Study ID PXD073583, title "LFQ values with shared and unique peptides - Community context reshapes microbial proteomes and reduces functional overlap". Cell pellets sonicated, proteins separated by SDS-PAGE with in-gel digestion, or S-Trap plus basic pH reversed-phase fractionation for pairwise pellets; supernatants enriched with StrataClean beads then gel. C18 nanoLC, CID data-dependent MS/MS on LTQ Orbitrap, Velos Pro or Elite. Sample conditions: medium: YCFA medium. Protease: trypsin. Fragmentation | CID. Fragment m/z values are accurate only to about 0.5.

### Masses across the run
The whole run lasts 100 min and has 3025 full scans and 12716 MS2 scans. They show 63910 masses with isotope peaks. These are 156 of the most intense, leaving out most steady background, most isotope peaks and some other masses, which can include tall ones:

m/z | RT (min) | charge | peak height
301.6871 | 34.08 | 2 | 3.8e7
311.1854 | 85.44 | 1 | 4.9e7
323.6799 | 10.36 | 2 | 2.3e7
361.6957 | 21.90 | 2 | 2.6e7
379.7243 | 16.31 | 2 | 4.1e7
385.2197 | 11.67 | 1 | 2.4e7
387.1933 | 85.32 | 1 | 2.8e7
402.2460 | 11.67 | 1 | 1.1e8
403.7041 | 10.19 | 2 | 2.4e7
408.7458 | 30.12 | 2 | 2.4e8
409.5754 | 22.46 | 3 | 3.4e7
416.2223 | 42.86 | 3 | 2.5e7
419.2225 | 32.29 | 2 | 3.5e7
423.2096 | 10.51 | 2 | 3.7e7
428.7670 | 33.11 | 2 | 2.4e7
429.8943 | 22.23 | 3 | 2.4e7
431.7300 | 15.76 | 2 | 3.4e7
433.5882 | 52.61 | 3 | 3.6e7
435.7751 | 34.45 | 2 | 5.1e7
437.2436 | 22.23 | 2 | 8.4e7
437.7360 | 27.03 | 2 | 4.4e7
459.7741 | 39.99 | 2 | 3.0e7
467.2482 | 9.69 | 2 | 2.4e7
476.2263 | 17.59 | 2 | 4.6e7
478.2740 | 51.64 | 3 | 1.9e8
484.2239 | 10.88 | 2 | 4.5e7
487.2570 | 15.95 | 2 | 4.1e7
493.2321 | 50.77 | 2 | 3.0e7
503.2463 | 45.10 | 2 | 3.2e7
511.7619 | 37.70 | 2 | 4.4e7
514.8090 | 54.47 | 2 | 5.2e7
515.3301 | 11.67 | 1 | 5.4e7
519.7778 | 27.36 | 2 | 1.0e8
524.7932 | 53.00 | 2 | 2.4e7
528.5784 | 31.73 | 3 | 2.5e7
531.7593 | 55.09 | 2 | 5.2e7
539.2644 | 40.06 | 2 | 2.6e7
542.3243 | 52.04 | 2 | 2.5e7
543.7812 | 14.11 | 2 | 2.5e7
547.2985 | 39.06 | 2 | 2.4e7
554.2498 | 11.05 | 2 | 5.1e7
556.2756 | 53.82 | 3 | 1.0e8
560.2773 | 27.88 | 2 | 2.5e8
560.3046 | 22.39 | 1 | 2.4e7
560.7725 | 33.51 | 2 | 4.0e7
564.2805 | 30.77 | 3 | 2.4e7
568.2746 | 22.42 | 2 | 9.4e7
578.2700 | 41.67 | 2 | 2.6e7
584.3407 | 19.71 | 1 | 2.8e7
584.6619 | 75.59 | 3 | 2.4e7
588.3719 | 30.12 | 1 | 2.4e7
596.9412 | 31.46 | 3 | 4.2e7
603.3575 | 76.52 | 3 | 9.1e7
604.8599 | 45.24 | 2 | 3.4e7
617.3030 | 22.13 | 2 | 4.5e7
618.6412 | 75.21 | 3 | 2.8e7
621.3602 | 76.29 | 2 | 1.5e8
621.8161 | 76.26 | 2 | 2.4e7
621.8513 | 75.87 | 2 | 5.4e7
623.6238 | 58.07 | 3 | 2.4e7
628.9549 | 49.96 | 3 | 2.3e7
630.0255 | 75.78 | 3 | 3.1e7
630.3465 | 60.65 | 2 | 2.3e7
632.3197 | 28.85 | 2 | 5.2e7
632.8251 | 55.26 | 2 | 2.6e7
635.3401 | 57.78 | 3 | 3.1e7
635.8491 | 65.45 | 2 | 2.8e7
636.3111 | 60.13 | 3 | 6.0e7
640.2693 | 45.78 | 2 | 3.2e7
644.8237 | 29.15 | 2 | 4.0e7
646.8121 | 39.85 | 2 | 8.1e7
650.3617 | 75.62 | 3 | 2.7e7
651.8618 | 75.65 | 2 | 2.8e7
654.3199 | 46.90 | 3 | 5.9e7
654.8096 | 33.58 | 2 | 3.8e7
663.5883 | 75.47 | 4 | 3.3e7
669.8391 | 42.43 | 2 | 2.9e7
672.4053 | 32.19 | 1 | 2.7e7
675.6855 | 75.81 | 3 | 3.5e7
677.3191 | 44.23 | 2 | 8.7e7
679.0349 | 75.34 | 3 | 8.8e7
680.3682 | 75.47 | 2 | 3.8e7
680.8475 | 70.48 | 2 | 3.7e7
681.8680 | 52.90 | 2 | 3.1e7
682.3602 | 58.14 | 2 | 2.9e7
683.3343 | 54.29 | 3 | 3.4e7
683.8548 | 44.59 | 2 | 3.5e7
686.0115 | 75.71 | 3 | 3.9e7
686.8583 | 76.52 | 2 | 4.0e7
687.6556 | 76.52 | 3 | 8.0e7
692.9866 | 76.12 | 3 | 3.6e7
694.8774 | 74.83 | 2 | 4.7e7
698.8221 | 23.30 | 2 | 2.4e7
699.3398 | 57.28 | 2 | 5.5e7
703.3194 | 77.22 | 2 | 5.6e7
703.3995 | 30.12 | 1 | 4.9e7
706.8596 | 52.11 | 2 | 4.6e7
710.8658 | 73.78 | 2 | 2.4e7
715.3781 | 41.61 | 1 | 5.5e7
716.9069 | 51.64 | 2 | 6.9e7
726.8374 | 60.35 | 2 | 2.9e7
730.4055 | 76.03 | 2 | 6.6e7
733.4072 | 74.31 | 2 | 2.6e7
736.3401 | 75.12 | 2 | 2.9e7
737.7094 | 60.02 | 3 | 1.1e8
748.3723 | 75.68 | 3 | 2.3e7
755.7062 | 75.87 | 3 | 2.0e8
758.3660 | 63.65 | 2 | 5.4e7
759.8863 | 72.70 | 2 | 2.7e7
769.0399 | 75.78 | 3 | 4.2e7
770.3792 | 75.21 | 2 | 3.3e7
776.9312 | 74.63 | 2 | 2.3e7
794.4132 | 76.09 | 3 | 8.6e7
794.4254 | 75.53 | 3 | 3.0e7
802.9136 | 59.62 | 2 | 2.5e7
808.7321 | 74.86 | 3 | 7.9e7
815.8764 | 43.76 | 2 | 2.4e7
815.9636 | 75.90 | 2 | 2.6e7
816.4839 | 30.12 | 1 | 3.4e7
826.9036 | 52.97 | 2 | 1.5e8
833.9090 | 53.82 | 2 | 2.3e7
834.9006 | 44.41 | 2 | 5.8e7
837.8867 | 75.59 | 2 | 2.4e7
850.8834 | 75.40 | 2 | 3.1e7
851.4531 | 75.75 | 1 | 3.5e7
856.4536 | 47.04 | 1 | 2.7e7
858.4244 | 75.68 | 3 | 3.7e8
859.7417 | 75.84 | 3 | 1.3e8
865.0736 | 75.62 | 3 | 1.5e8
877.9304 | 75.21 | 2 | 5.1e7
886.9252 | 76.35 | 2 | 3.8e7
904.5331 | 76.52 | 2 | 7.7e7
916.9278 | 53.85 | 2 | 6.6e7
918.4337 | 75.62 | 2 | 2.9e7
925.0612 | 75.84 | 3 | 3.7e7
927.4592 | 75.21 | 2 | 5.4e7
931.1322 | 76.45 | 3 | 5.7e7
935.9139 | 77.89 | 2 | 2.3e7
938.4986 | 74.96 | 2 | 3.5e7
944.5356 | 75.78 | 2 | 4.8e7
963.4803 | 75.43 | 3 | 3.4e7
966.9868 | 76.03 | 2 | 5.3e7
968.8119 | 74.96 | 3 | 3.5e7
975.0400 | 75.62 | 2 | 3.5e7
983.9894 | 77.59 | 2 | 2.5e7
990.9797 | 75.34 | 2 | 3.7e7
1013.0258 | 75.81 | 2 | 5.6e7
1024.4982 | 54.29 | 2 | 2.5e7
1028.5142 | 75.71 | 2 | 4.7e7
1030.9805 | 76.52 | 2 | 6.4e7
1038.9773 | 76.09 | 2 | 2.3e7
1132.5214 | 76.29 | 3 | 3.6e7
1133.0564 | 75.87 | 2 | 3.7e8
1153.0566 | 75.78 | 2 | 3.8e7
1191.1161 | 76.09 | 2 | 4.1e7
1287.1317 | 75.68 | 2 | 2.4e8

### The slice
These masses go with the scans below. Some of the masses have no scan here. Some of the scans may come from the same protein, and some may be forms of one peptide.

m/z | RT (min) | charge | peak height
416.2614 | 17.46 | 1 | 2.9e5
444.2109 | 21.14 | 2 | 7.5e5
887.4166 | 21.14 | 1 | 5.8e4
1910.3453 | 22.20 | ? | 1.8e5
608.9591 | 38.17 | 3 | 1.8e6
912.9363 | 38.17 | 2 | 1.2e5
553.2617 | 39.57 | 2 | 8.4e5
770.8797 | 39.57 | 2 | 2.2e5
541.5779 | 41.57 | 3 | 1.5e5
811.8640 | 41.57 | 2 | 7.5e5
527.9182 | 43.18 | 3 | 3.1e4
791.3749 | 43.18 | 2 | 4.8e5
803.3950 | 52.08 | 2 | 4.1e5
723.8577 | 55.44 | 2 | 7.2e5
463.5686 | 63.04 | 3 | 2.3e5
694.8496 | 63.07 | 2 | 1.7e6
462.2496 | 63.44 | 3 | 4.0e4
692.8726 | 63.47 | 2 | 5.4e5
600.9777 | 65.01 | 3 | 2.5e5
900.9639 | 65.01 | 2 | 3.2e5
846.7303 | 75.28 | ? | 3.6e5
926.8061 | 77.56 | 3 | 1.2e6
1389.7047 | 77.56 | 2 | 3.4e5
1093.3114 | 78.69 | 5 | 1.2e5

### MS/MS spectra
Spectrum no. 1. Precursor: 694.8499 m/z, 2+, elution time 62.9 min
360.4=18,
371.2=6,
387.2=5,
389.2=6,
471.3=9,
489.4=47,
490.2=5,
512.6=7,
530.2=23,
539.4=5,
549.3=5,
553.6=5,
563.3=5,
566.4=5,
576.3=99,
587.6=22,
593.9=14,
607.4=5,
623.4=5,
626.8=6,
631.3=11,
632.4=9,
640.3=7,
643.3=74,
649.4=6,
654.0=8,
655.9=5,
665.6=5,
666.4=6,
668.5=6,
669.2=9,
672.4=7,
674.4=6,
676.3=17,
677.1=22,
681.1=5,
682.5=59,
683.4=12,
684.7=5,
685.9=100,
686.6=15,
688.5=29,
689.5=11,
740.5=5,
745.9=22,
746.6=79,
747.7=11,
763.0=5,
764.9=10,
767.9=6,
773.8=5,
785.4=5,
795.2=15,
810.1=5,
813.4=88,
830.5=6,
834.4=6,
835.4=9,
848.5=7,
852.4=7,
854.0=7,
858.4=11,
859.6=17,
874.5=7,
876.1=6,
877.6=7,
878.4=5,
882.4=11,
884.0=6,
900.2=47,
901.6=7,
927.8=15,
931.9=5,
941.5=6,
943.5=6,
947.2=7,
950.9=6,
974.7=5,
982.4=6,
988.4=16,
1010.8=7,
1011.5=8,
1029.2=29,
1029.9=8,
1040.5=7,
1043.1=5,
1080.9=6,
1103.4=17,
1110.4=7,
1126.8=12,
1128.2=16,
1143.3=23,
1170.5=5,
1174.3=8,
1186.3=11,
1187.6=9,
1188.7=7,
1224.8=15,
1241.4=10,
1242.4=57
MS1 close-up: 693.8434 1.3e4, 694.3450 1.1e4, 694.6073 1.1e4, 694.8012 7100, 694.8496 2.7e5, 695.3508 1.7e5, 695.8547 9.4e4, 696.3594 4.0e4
Leading candidate: DVADELGLSENVK (confidence 99%)
Protein: Xylulose kinase (xylB, A0A1M5ZXK1, Butyrivibrio fibrisolvens)
Peak assignments: y3 360.4, y4-H2O 471.3, y4 489.4, y4 M+1 490.2, b5 530.2, y5 576.3, b6 643.3, p-H2O(2+) 685.9, y7 746.6, y7 M+1 747.7, b8-H2O 795.2, b8 813.4, y8 859.6, b9-H2O 882.4, b9 900.2, y9 988.4, b10-H2O 1011.5, y10 1103.4, b11 1143.3, b12 1242.4

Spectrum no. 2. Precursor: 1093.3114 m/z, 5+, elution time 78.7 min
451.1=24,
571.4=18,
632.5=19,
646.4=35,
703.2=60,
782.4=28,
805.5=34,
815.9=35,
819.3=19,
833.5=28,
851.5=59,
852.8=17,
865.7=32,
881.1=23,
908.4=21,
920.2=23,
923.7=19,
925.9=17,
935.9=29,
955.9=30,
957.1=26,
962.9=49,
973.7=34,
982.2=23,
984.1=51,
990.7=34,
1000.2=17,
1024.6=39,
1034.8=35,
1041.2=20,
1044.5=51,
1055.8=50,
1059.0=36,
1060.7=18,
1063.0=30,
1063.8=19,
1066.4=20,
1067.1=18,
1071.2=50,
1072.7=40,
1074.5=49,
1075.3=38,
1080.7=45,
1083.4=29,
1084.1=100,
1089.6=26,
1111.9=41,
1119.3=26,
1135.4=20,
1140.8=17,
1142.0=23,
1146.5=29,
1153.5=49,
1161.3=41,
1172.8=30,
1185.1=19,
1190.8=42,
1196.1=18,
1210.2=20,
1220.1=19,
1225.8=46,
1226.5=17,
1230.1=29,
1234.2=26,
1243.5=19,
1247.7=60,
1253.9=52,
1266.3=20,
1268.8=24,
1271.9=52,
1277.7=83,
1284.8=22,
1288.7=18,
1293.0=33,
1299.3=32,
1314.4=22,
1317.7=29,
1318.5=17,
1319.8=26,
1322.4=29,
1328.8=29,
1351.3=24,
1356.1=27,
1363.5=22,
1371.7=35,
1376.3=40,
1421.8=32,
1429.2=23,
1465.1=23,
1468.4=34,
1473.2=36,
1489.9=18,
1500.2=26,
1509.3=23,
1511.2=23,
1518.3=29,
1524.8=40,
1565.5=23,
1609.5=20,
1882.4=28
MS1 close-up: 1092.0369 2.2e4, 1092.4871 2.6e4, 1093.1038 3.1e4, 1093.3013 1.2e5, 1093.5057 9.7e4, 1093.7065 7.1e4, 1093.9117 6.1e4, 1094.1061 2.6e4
Leading candidate: no peptide assigned

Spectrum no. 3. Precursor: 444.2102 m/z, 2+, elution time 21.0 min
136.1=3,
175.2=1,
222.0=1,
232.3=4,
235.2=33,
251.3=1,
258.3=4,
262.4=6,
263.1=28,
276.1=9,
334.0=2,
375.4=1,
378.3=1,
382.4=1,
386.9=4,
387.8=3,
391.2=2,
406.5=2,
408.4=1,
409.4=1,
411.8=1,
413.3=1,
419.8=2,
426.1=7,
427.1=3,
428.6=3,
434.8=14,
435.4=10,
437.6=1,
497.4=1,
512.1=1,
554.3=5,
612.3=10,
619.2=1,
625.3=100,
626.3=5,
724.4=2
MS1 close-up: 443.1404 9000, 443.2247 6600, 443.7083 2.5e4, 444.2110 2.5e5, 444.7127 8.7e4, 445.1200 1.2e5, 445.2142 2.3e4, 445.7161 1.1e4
Leading candidate: YVAYDEK (confidence 98%)
Protein: Uncharacterized protein (SAMN02745229_04124, A0A1M6GQI3, Butyrivibrio fibrisolvens)
Peak assignments: a2 235.2, y2-H2O 258.3, b2 263.1, y2 276.1, b3 334.0, y3 391.2, p-H2O(2+) 435.4, y4 554.3, b5 612.3, y5 625.3, y5 M+1 626.3, y6 724.4

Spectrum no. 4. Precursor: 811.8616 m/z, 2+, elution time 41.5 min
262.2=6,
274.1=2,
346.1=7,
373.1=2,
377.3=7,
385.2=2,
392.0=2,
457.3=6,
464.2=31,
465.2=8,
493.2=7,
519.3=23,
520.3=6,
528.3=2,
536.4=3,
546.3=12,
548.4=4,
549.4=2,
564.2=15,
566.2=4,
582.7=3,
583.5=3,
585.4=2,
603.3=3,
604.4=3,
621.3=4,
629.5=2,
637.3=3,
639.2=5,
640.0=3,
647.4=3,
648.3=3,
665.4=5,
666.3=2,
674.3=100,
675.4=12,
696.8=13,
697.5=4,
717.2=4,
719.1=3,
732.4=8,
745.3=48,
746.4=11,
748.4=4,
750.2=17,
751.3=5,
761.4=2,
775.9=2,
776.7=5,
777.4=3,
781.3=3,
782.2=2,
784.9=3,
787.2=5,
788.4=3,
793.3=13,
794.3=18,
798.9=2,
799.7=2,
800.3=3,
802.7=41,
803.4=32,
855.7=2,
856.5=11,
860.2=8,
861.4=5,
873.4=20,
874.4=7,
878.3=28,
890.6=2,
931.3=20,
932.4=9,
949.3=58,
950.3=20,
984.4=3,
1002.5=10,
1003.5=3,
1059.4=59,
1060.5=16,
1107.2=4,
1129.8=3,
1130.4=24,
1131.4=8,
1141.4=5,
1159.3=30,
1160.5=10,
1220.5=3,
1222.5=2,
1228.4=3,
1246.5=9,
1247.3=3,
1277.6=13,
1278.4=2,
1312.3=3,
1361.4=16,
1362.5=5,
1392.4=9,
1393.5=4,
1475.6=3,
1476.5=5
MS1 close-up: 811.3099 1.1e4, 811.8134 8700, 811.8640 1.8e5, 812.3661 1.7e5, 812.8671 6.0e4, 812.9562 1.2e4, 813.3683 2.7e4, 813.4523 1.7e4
Leading candidate: TEDFAGEQAPISDDK (confidence 99%)
Protein: Xylulose kinase (xylB, A0A1M5ZXK1, Butyrivibrio fibrisolvens)
Peak assignments: y2 262.2, b3 346.1, y4 464.2, b4 493.2, b5-H2O 546.3, b5 564.2, b6-H2O 603.3, b6 621.3, y6 674.3, y6 M+1 675.4, y13(2+) 696.8, b7-H2O 732.4, y7 745.3, y7 M+1 746.4, b7 750.2, b7 M+1 751.3, p-H2O(2+) 802.7, b8-H2O 860.2, y8 873.4, y8 M+1 874.4, b8 878.3, b9-H2O 931.3, b9-H2O M+1 932.4, b9 949.3, b9 M+1 950.3, y9-H2O 984.4, y9 1002.5, y9 M+1 1003.5, y10 1059.4, y10 M+1 1060.5, y11 1130.4, b11-H2O 1141.4, b11 1159.3, b11 M+1 1160.5, b12-H2O 1228.4, b12 1246.5, b12 M+1 1247.3, y12 1277.6, y12 M+1 1278.4, b13 1361.4, b13 M+1 1362.5, b14 1476.5

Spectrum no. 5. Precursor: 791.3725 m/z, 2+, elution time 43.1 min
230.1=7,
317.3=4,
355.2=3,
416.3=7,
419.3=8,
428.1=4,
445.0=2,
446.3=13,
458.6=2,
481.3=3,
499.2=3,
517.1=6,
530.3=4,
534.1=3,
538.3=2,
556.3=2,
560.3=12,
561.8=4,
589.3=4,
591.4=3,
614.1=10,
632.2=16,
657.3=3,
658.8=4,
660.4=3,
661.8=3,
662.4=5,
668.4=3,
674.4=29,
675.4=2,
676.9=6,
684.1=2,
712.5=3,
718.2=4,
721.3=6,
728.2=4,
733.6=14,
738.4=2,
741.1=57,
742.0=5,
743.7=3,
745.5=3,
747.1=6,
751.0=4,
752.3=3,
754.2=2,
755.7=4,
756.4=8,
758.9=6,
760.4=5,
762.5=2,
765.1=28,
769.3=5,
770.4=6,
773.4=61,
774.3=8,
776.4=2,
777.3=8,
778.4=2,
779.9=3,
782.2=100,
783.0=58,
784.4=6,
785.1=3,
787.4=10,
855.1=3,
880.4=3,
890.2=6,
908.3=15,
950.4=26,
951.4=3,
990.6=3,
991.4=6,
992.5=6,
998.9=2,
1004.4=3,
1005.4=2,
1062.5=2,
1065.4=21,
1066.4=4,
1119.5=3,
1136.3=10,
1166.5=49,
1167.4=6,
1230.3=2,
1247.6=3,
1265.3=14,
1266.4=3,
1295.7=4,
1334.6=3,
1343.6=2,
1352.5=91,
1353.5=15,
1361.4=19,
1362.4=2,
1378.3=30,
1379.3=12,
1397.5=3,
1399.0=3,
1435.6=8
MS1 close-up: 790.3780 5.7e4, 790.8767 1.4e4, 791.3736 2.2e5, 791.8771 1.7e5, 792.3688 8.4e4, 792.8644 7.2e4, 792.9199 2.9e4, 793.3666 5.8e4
Leading candidate: TQGETDYLNNEIGK (confidence 99%)
Protein: Xylulose kinase (xylB, A0A1M5ZXK1, Butyrivibrio fibrisolvens)
Peak assignments: b2 230.1, y3 317.3, b4 416.3, y4-H2O 428.1, y4 446.3, b5-H2O 499.2, b5 517.1, y5 560.3, b6-H2O 614.1, b6 632.2, y6-NH3 657.3, y6 674.4, y6 M+1 675.4, y13(2+) 741.1, y7-H2O 769.3, y7-NH3 770.4, b7-H2O 777.3, b7-H2O M+1 778.4, p-H2O(2+) 782.2, y7 787.4, b8 908.3, y8 950.4, y8 M+1 951.4, b9-H2O 1004.4, y9 1065.4, y9 M+1 1066.4, b10-NH3 1119.5, b10 1136.3, y10 1166.5, y10 M+1 1167.4, b11 1265.3, b11 M+1 1266.4, y11 1295.7, y12-H2O 1334.6, y12 1352.5, y12 M+1 1353.5, b12-NH3 1361.4, b12-NH3 M+1 1362.4, b12 1378.3, b12 M+1 1379.3, b13 1435.6

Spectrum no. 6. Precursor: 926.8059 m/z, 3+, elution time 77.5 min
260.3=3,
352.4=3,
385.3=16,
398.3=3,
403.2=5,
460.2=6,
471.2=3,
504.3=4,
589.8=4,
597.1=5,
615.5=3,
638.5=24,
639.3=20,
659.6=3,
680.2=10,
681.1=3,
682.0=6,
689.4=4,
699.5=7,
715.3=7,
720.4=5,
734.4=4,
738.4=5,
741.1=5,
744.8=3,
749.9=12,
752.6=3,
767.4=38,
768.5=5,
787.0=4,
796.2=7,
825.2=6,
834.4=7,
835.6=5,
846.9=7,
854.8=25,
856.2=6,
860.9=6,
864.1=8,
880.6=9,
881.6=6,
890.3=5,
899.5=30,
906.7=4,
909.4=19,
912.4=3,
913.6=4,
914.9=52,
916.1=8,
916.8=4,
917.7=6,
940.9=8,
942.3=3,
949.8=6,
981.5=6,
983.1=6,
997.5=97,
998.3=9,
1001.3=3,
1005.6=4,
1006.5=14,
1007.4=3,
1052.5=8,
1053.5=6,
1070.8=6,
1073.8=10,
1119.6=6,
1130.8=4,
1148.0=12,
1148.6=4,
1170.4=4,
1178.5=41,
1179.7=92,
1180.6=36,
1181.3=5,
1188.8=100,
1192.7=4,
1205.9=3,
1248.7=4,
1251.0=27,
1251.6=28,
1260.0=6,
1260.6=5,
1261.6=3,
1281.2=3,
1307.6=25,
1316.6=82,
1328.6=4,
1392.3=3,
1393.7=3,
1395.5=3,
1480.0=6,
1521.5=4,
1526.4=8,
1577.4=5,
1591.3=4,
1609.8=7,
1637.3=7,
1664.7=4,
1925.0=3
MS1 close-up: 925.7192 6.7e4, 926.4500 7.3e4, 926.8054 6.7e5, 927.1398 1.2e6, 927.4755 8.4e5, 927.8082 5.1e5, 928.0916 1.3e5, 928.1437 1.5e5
Leading candidate: ESGEPDPTVIAELTSSLATIENTYLK (confidence 90%)
Protein: Uncharacterized protein (SAMN02745229_04124, A0A1M6GQI3, Butyrivibrio fibrisolvens)
Peak assignments: y2 260.3, b4-H2O 385.3, b4 403.2, y5 638.5, y6 767.4, y6 M+1 768.5, b17-H2O(2+) 854.8, b17(2+) 864.1, y7 880.6, y7 M+1 881.6, b18(2+) 899.5, b9 912.4, y8 981.5, b20-H2O(2+) or a10 997.5, b20(2+) 1006.5, y9 1052.5, y9 M+1 1053.5, y20-H2O(2+) 1073.8, y10-NH3 1148.6, b23(2+) 1178.5, y22-H2O(2+) 1179.7, y22(2+) 1188.8, b25-H2O(2+) 1307.6, b25(2+) 1316.6

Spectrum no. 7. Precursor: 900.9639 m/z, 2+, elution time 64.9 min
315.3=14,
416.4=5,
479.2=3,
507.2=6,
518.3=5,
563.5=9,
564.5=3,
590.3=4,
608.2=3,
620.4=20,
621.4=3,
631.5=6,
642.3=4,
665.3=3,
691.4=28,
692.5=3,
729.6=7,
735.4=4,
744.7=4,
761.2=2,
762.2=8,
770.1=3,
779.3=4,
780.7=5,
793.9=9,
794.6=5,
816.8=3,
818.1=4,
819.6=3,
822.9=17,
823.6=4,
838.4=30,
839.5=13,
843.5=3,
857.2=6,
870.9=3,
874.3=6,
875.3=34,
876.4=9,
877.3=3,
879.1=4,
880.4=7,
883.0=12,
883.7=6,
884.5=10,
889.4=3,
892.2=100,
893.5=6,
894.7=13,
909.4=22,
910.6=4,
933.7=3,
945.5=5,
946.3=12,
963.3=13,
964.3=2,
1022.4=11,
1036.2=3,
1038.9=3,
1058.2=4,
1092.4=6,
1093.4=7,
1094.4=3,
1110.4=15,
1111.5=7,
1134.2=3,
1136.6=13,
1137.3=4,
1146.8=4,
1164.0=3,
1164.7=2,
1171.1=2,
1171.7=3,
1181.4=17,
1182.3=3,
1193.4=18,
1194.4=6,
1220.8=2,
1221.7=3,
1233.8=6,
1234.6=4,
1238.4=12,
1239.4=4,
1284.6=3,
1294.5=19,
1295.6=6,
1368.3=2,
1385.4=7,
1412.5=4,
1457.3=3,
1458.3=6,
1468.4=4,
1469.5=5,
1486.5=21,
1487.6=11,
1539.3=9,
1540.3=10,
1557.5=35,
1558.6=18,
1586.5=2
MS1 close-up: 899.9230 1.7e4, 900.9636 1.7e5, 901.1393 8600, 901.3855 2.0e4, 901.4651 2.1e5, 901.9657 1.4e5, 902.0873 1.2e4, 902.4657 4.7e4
Leading candidate: LTEYTGNIAFAGFTAPK (confidence 99%)
Protein: Xylulose kinase (xylB, A0A1M5ZXK1, Butyrivibrio fibrisolvens)
Peak assignments: y3 315.3, b4 507.2, b5 608.2, y6 620.4, y6 M+1 621.4, b6 665.3, y7 691.4, y7 M+1 692.5, b7-H2O 761.2, b7-NH3 762.2, b7 779.3, y15(2+) 793.9, y8 838.4, y8 M+1 839.5, b8-H2O 874.3, b8-NH3 875.3, b8-NH3 M+1 876.4, y9 909.4, y9 M+1 910.6, b9-NH3 946.3, b9 963.3, b9 M+1 964.3, y10 1022.4, b10-H2O 1092.4, b10-NH3 1093.4, b10-NH3 M+1 1094.4, b10 1110.4, b10 M+1 1111.5, y11 1136.6, b11 1181.4, b11 M+1 1182.3, y12 1193.4, y12 M+1 1194.4, b12 1238.4, b12 M+1 1239.4, y13 1294.5, y13 M+1 1295.6, b13 1385.4, b14-H2O 1468.4, b14-NH3 1469.5, b14 1486.5, b14 M+1 1487.6, b15 1557.5, b15 M+1 1558.6, y15 1586.5

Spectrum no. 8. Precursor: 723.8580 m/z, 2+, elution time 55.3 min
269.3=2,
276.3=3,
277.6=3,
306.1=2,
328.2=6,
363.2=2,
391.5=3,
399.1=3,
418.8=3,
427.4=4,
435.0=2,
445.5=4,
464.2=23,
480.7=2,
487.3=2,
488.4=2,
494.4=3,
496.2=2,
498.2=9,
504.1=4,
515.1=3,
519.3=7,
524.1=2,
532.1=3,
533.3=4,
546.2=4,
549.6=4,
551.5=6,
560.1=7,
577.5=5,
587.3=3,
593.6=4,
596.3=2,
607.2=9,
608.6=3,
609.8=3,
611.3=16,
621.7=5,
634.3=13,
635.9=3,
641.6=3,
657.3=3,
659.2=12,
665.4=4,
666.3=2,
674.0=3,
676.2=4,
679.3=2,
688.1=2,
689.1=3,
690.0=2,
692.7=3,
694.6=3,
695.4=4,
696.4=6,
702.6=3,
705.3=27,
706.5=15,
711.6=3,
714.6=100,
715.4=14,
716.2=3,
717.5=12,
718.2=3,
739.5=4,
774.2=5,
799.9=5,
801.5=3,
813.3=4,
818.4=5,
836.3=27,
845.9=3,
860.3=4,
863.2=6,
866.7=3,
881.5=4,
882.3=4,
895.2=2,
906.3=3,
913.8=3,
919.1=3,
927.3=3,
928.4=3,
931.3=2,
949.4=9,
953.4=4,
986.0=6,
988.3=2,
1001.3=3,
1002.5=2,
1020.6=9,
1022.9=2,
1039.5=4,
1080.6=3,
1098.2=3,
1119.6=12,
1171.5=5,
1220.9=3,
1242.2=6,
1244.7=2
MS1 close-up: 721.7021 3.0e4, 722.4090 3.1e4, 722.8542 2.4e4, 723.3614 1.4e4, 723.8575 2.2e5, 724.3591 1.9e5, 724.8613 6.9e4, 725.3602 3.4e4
Leading candidate: DLVVAIDSDENTR (confidence 99%)
Protein: Uncharacterized protein (SAMN02745229_04124, A0A1M6GQI3, Butyrivibrio fibrisolvens)
Peak assignments: y2 276.3, b3 328.2, b5 498.2, y4 519.3, b6 611.3, y5 634.3, p-H2O(2+) 714.6, b8 813.3, y7-H2O 818.4, y7 836.3, y8-H2O 931.3, y8 949.4, y9 1020.6, b10-H2O 1039.5, y10 1119.6, b11 1171.5

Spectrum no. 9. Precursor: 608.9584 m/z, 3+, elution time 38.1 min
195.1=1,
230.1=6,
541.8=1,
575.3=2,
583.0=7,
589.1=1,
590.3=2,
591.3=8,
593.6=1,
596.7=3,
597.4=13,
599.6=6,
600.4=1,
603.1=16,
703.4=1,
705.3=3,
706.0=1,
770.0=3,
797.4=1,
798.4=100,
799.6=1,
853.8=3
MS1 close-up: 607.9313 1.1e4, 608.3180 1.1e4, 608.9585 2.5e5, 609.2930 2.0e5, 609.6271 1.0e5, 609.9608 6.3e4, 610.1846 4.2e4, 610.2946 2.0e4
Leading candidate: TQGETDYLNNEIGKDK (confidence 90%)
Protein: Xylulose kinase (xylB, A0A1M5ZXK1, Butyrivibrio fibrisolvens)
Peak assignments: b2 230.1, y15(3+) 575.3, y10(2+) 597.4, p-H2O(3+) 603.1, y12(2+) 705.3, y13(2+) 770.0, y14(2+) 798.4

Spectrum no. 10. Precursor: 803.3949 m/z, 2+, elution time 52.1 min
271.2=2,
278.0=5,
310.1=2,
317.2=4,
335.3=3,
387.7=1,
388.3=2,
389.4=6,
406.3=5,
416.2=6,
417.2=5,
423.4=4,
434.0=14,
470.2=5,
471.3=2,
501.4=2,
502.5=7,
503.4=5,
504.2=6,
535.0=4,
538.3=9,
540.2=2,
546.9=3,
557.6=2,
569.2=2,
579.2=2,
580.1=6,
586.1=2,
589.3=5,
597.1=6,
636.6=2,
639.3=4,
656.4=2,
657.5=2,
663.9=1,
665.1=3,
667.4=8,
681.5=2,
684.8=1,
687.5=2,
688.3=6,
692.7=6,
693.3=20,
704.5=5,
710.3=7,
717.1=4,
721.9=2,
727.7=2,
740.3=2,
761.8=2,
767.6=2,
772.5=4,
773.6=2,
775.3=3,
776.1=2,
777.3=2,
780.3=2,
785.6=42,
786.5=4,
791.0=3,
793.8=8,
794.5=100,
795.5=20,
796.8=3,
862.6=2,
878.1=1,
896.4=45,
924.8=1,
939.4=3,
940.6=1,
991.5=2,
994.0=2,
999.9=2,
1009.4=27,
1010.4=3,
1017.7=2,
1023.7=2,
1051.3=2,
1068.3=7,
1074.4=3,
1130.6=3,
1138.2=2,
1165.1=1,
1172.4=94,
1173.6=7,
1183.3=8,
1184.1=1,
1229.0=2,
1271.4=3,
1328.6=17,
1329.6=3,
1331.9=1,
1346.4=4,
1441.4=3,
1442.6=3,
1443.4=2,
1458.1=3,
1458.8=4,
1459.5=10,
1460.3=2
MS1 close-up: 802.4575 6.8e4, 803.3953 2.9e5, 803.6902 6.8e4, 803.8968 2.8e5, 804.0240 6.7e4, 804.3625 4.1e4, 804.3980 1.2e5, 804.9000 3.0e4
Leading candidate: YNGVYITQEDYIK (confidence 99%)
Protein: Uncharacterized protein (SAMN02745229_04124, A0A1M6GQI3, Butyrivibrio fibrisolvens)
Peak assignments: b2 278.0, b3-H2O 317.2, b4-H2O 416.2, b4 434.0, y4 538.3, b5-NH3 580.1, b5 597.1, y5 667.4, b6-NH3 693.3, b6 710.3, y6-H2O 777.3, p-H2O(2+) 794.5, y7 896.4, b8 939.4, b8 M+1 940.6, y8 1009.4, y8 M+1 1010.4, b9 1068.3, y9 1172.4, b10 1183.3, y11 1328.6, y11 M+1 1329.6, b11 1346.4, b12 1459.5

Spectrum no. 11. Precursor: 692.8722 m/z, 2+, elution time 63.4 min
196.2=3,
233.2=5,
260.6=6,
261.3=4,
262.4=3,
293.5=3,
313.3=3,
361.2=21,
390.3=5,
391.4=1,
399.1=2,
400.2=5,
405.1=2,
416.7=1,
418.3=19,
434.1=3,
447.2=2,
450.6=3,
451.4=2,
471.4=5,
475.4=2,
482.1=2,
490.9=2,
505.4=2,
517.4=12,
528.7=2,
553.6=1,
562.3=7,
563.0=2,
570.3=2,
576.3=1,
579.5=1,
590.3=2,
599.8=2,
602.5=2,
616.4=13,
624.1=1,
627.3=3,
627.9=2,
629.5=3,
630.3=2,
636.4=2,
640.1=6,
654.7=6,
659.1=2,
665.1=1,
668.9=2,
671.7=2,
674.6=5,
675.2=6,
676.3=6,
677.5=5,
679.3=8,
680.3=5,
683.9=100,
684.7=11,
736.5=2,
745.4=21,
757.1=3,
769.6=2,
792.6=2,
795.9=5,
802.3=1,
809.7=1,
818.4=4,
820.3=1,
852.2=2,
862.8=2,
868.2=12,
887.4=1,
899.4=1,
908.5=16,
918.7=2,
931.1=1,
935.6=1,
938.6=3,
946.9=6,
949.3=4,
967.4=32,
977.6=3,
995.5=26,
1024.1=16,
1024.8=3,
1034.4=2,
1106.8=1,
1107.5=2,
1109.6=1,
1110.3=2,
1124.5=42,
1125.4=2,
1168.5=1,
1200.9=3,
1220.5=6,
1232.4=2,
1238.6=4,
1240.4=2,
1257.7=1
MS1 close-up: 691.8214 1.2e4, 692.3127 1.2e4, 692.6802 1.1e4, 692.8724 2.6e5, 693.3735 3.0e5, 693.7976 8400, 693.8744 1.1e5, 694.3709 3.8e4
Leading candidate: LFESYEVVGTLK (confidence 99%)
Protein: Xylulose kinase (xylB, A0A1M5ZXK1, Butyrivibrio fibrisolvens)
Peak assignments: a2 233.2, b2 261.3, y3 361.2, b3 390.3, b3 M+1 391.4, y4-H2O 400.2, y4 418.3, y5 517.4, y6 616.4, y11(2+) 636.4, p-H2O(2+) 683.9, y7 745.4, b7 868.2, y8 908.5, b8 967.4, y9-H2O 977.6, y9 995.5, y10 1124.5, b11 1238.6

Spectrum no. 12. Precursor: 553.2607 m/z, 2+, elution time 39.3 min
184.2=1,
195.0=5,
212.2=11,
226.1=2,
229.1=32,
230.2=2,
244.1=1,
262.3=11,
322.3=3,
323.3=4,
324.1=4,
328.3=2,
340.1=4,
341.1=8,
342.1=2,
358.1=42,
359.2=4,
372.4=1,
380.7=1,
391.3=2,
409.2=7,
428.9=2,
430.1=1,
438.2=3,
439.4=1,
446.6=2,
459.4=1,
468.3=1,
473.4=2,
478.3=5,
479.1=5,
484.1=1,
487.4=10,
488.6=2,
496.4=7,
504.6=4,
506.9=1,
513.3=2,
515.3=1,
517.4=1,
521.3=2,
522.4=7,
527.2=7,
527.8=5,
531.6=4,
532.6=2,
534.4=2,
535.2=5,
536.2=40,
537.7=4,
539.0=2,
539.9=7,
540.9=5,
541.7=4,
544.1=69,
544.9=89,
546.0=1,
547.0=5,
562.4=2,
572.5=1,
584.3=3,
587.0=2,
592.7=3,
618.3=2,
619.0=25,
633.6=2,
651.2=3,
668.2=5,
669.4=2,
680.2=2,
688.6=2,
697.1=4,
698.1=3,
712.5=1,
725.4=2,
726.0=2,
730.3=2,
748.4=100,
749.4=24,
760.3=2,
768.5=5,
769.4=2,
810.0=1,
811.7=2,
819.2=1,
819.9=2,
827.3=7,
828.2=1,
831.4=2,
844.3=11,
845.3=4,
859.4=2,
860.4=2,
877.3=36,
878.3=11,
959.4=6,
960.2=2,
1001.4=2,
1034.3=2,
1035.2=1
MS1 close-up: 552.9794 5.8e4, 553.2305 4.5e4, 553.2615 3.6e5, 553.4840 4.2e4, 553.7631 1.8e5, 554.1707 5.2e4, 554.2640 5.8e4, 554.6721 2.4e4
Leading candidate: NNEPELFDK (confidence 99%)
Protein: Xylulose kinase (xylB, A0A1M5ZXK1, Butyrivibrio fibrisolvens)
Peak assignments: b2-NH3 212.2, b2 229.1, y2 262.3, b3-H2O 340.1, b3-NH3 341.1, b3 358.1, b3 M+1 359.2, y3 409.2, b4-NH3 438.2, y8-H2O(2+) 487.4, y4 522.4, p-H2O(2+) 544.1, b5 584.3, y5 651.2, b6-NH3 680.2, y6 748.4, y6 M+1 749.4, b7-NH3 827.3, b7-NH3 M+1 828.2, b7 844.3, b7 M+1 845.3, y7-H2O 859.4, y7 877.3, y7 M+1 878.3, b8 959.4, b8 M+1 960.2

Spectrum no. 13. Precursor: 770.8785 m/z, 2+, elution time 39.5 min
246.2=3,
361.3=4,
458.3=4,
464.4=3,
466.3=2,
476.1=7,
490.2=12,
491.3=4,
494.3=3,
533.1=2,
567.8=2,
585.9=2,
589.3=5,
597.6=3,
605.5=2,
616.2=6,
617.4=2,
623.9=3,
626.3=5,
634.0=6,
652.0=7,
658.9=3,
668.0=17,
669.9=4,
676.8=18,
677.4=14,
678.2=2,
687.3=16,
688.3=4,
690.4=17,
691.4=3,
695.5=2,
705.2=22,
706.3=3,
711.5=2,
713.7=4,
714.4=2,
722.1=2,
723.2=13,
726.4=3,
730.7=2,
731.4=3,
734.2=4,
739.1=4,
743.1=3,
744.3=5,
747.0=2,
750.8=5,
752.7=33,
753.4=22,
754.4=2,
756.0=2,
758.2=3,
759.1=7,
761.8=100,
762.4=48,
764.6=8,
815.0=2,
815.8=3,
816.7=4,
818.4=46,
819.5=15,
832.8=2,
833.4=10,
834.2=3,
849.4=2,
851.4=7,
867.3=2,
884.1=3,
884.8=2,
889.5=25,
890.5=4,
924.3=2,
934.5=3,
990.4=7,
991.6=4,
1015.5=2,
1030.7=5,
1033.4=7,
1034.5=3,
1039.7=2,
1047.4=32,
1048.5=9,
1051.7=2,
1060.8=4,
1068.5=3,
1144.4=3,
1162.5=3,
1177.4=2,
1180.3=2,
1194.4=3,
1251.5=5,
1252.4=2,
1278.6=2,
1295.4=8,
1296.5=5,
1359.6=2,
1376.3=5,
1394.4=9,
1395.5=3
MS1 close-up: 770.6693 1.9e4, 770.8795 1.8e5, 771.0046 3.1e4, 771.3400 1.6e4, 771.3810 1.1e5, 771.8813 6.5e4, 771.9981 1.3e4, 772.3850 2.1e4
Leading candidate: TSTGFGTAGATVEDVK (confidence 99%)
Protein: Deoxyribose-phosphate aldolase (deoC, A0A1M6EIL4, Butyrivibrio fibrisolvens)
Peak assignments: y2 246.2, y3 361.3, b5-H2O 476.1, y4 490.2, y4 M+1 491.3, b5 494.3, b6-H2O 533.1, y5 589.3, y14-H2O(2+) 668.0, y14(2+) 676.8, y6 690.4, y6 M+1 691.4, b8-H2O 705.2, b8-H2O M+1 706.3, b8 723.2, y7-NH3 744.3, p-H2O(2+) 761.8, y8 818.4, y8 M+1 819.5, b10-H2O 833.4, b10-H2O M+1 834.2, b10 851.4, y9 889.5, y9 M+1 890.5, b11-H2O 934.5, y10 990.4, y10 M+1 991.6, b12-H2O 1033.4, b12-H2O M+1 1034.5, y11 1047.4, y11 M+1 1048.5, b13-H2O 1162.5, b13 1180.3, y13 1251.5, y13 M+1 1252.4, b14 1295.4, b14 M+1 1296.5, b15 1394.4, b15 M+1 1395.5

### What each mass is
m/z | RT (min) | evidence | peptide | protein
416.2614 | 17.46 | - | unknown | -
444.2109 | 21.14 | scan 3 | YVAYDEK | Uncharacterized protein (A0A1M6GQI3)
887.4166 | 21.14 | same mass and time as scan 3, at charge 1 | YVAYDEK | Uncharacterized protein (A0A1M6GQI3)
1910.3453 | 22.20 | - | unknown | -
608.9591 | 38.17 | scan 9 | TQGETDYLNNEIGKDK | xylB
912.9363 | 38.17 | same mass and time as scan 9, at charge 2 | TQGETDYLNNEIGKDK | xylB
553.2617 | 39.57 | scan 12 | NNEPELFDK | xylB
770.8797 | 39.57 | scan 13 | TSTGFGTAGATVEDVK | deoC
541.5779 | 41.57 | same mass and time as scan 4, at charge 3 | TEDFAGEQAPISDDK | xylB
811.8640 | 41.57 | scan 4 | TEDFAGEQAPISDDK | xylB
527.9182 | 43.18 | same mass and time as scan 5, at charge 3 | TQGETDYLNNEIGK | xylB
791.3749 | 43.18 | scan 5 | TQGETDYLNNEIGK | xylB
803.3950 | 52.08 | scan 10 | YNGVYITQEDYIK | Uncharacterized protein (A0A1M6GQI3)
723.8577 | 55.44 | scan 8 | DLVVAIDSDENTR | Uncharacterized protein (A0A1M6GQI3)
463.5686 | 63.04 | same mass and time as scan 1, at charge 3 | DVADELGLSENVK | xylB
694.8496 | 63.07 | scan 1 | DVADELGLSENVK | xylB
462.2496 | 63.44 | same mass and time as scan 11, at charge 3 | LFESYEVVGTLK | xylB
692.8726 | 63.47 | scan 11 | LFESYEVVGTLK | xylB
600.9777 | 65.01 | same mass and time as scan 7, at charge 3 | LTEYTGNIAFAGFTAPK | xylB
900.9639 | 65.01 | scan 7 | LTEYTGNIAFAGFTAPK | xylB
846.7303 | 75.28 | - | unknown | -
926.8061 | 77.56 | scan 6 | ESGEPDPTVIAELTSSLATIENTYLK | Uncharacterized protein (A0A1M6GQI3)
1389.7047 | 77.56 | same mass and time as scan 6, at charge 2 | ESGEPDPTVIAELTSSLATIENTYLK | Uncharacterized protein (A0A1M6GQI3)
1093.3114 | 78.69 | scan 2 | unknown | -

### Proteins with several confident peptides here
- Scans 1, 4, 5, 7, 9, 11 and 12: 7 peptides of Xylulose kinase (xylB, A0A1M5ZXK1, Butyrivibrio fibrisolvens). These scans cover residues 102-134, 140-148, 205-216, 218-230 and 311-325 of its 492 residues.
- Scans 3, 6, 8 and 10: 4 peptides of Uncharacterized protein (SAMN02745229_04124, A0A1M6GQI3, Butyrivibrio fibrisolvens). These scans cover residues 639-645, 675-700, 817-829 and 871-883 of its 1223 residues.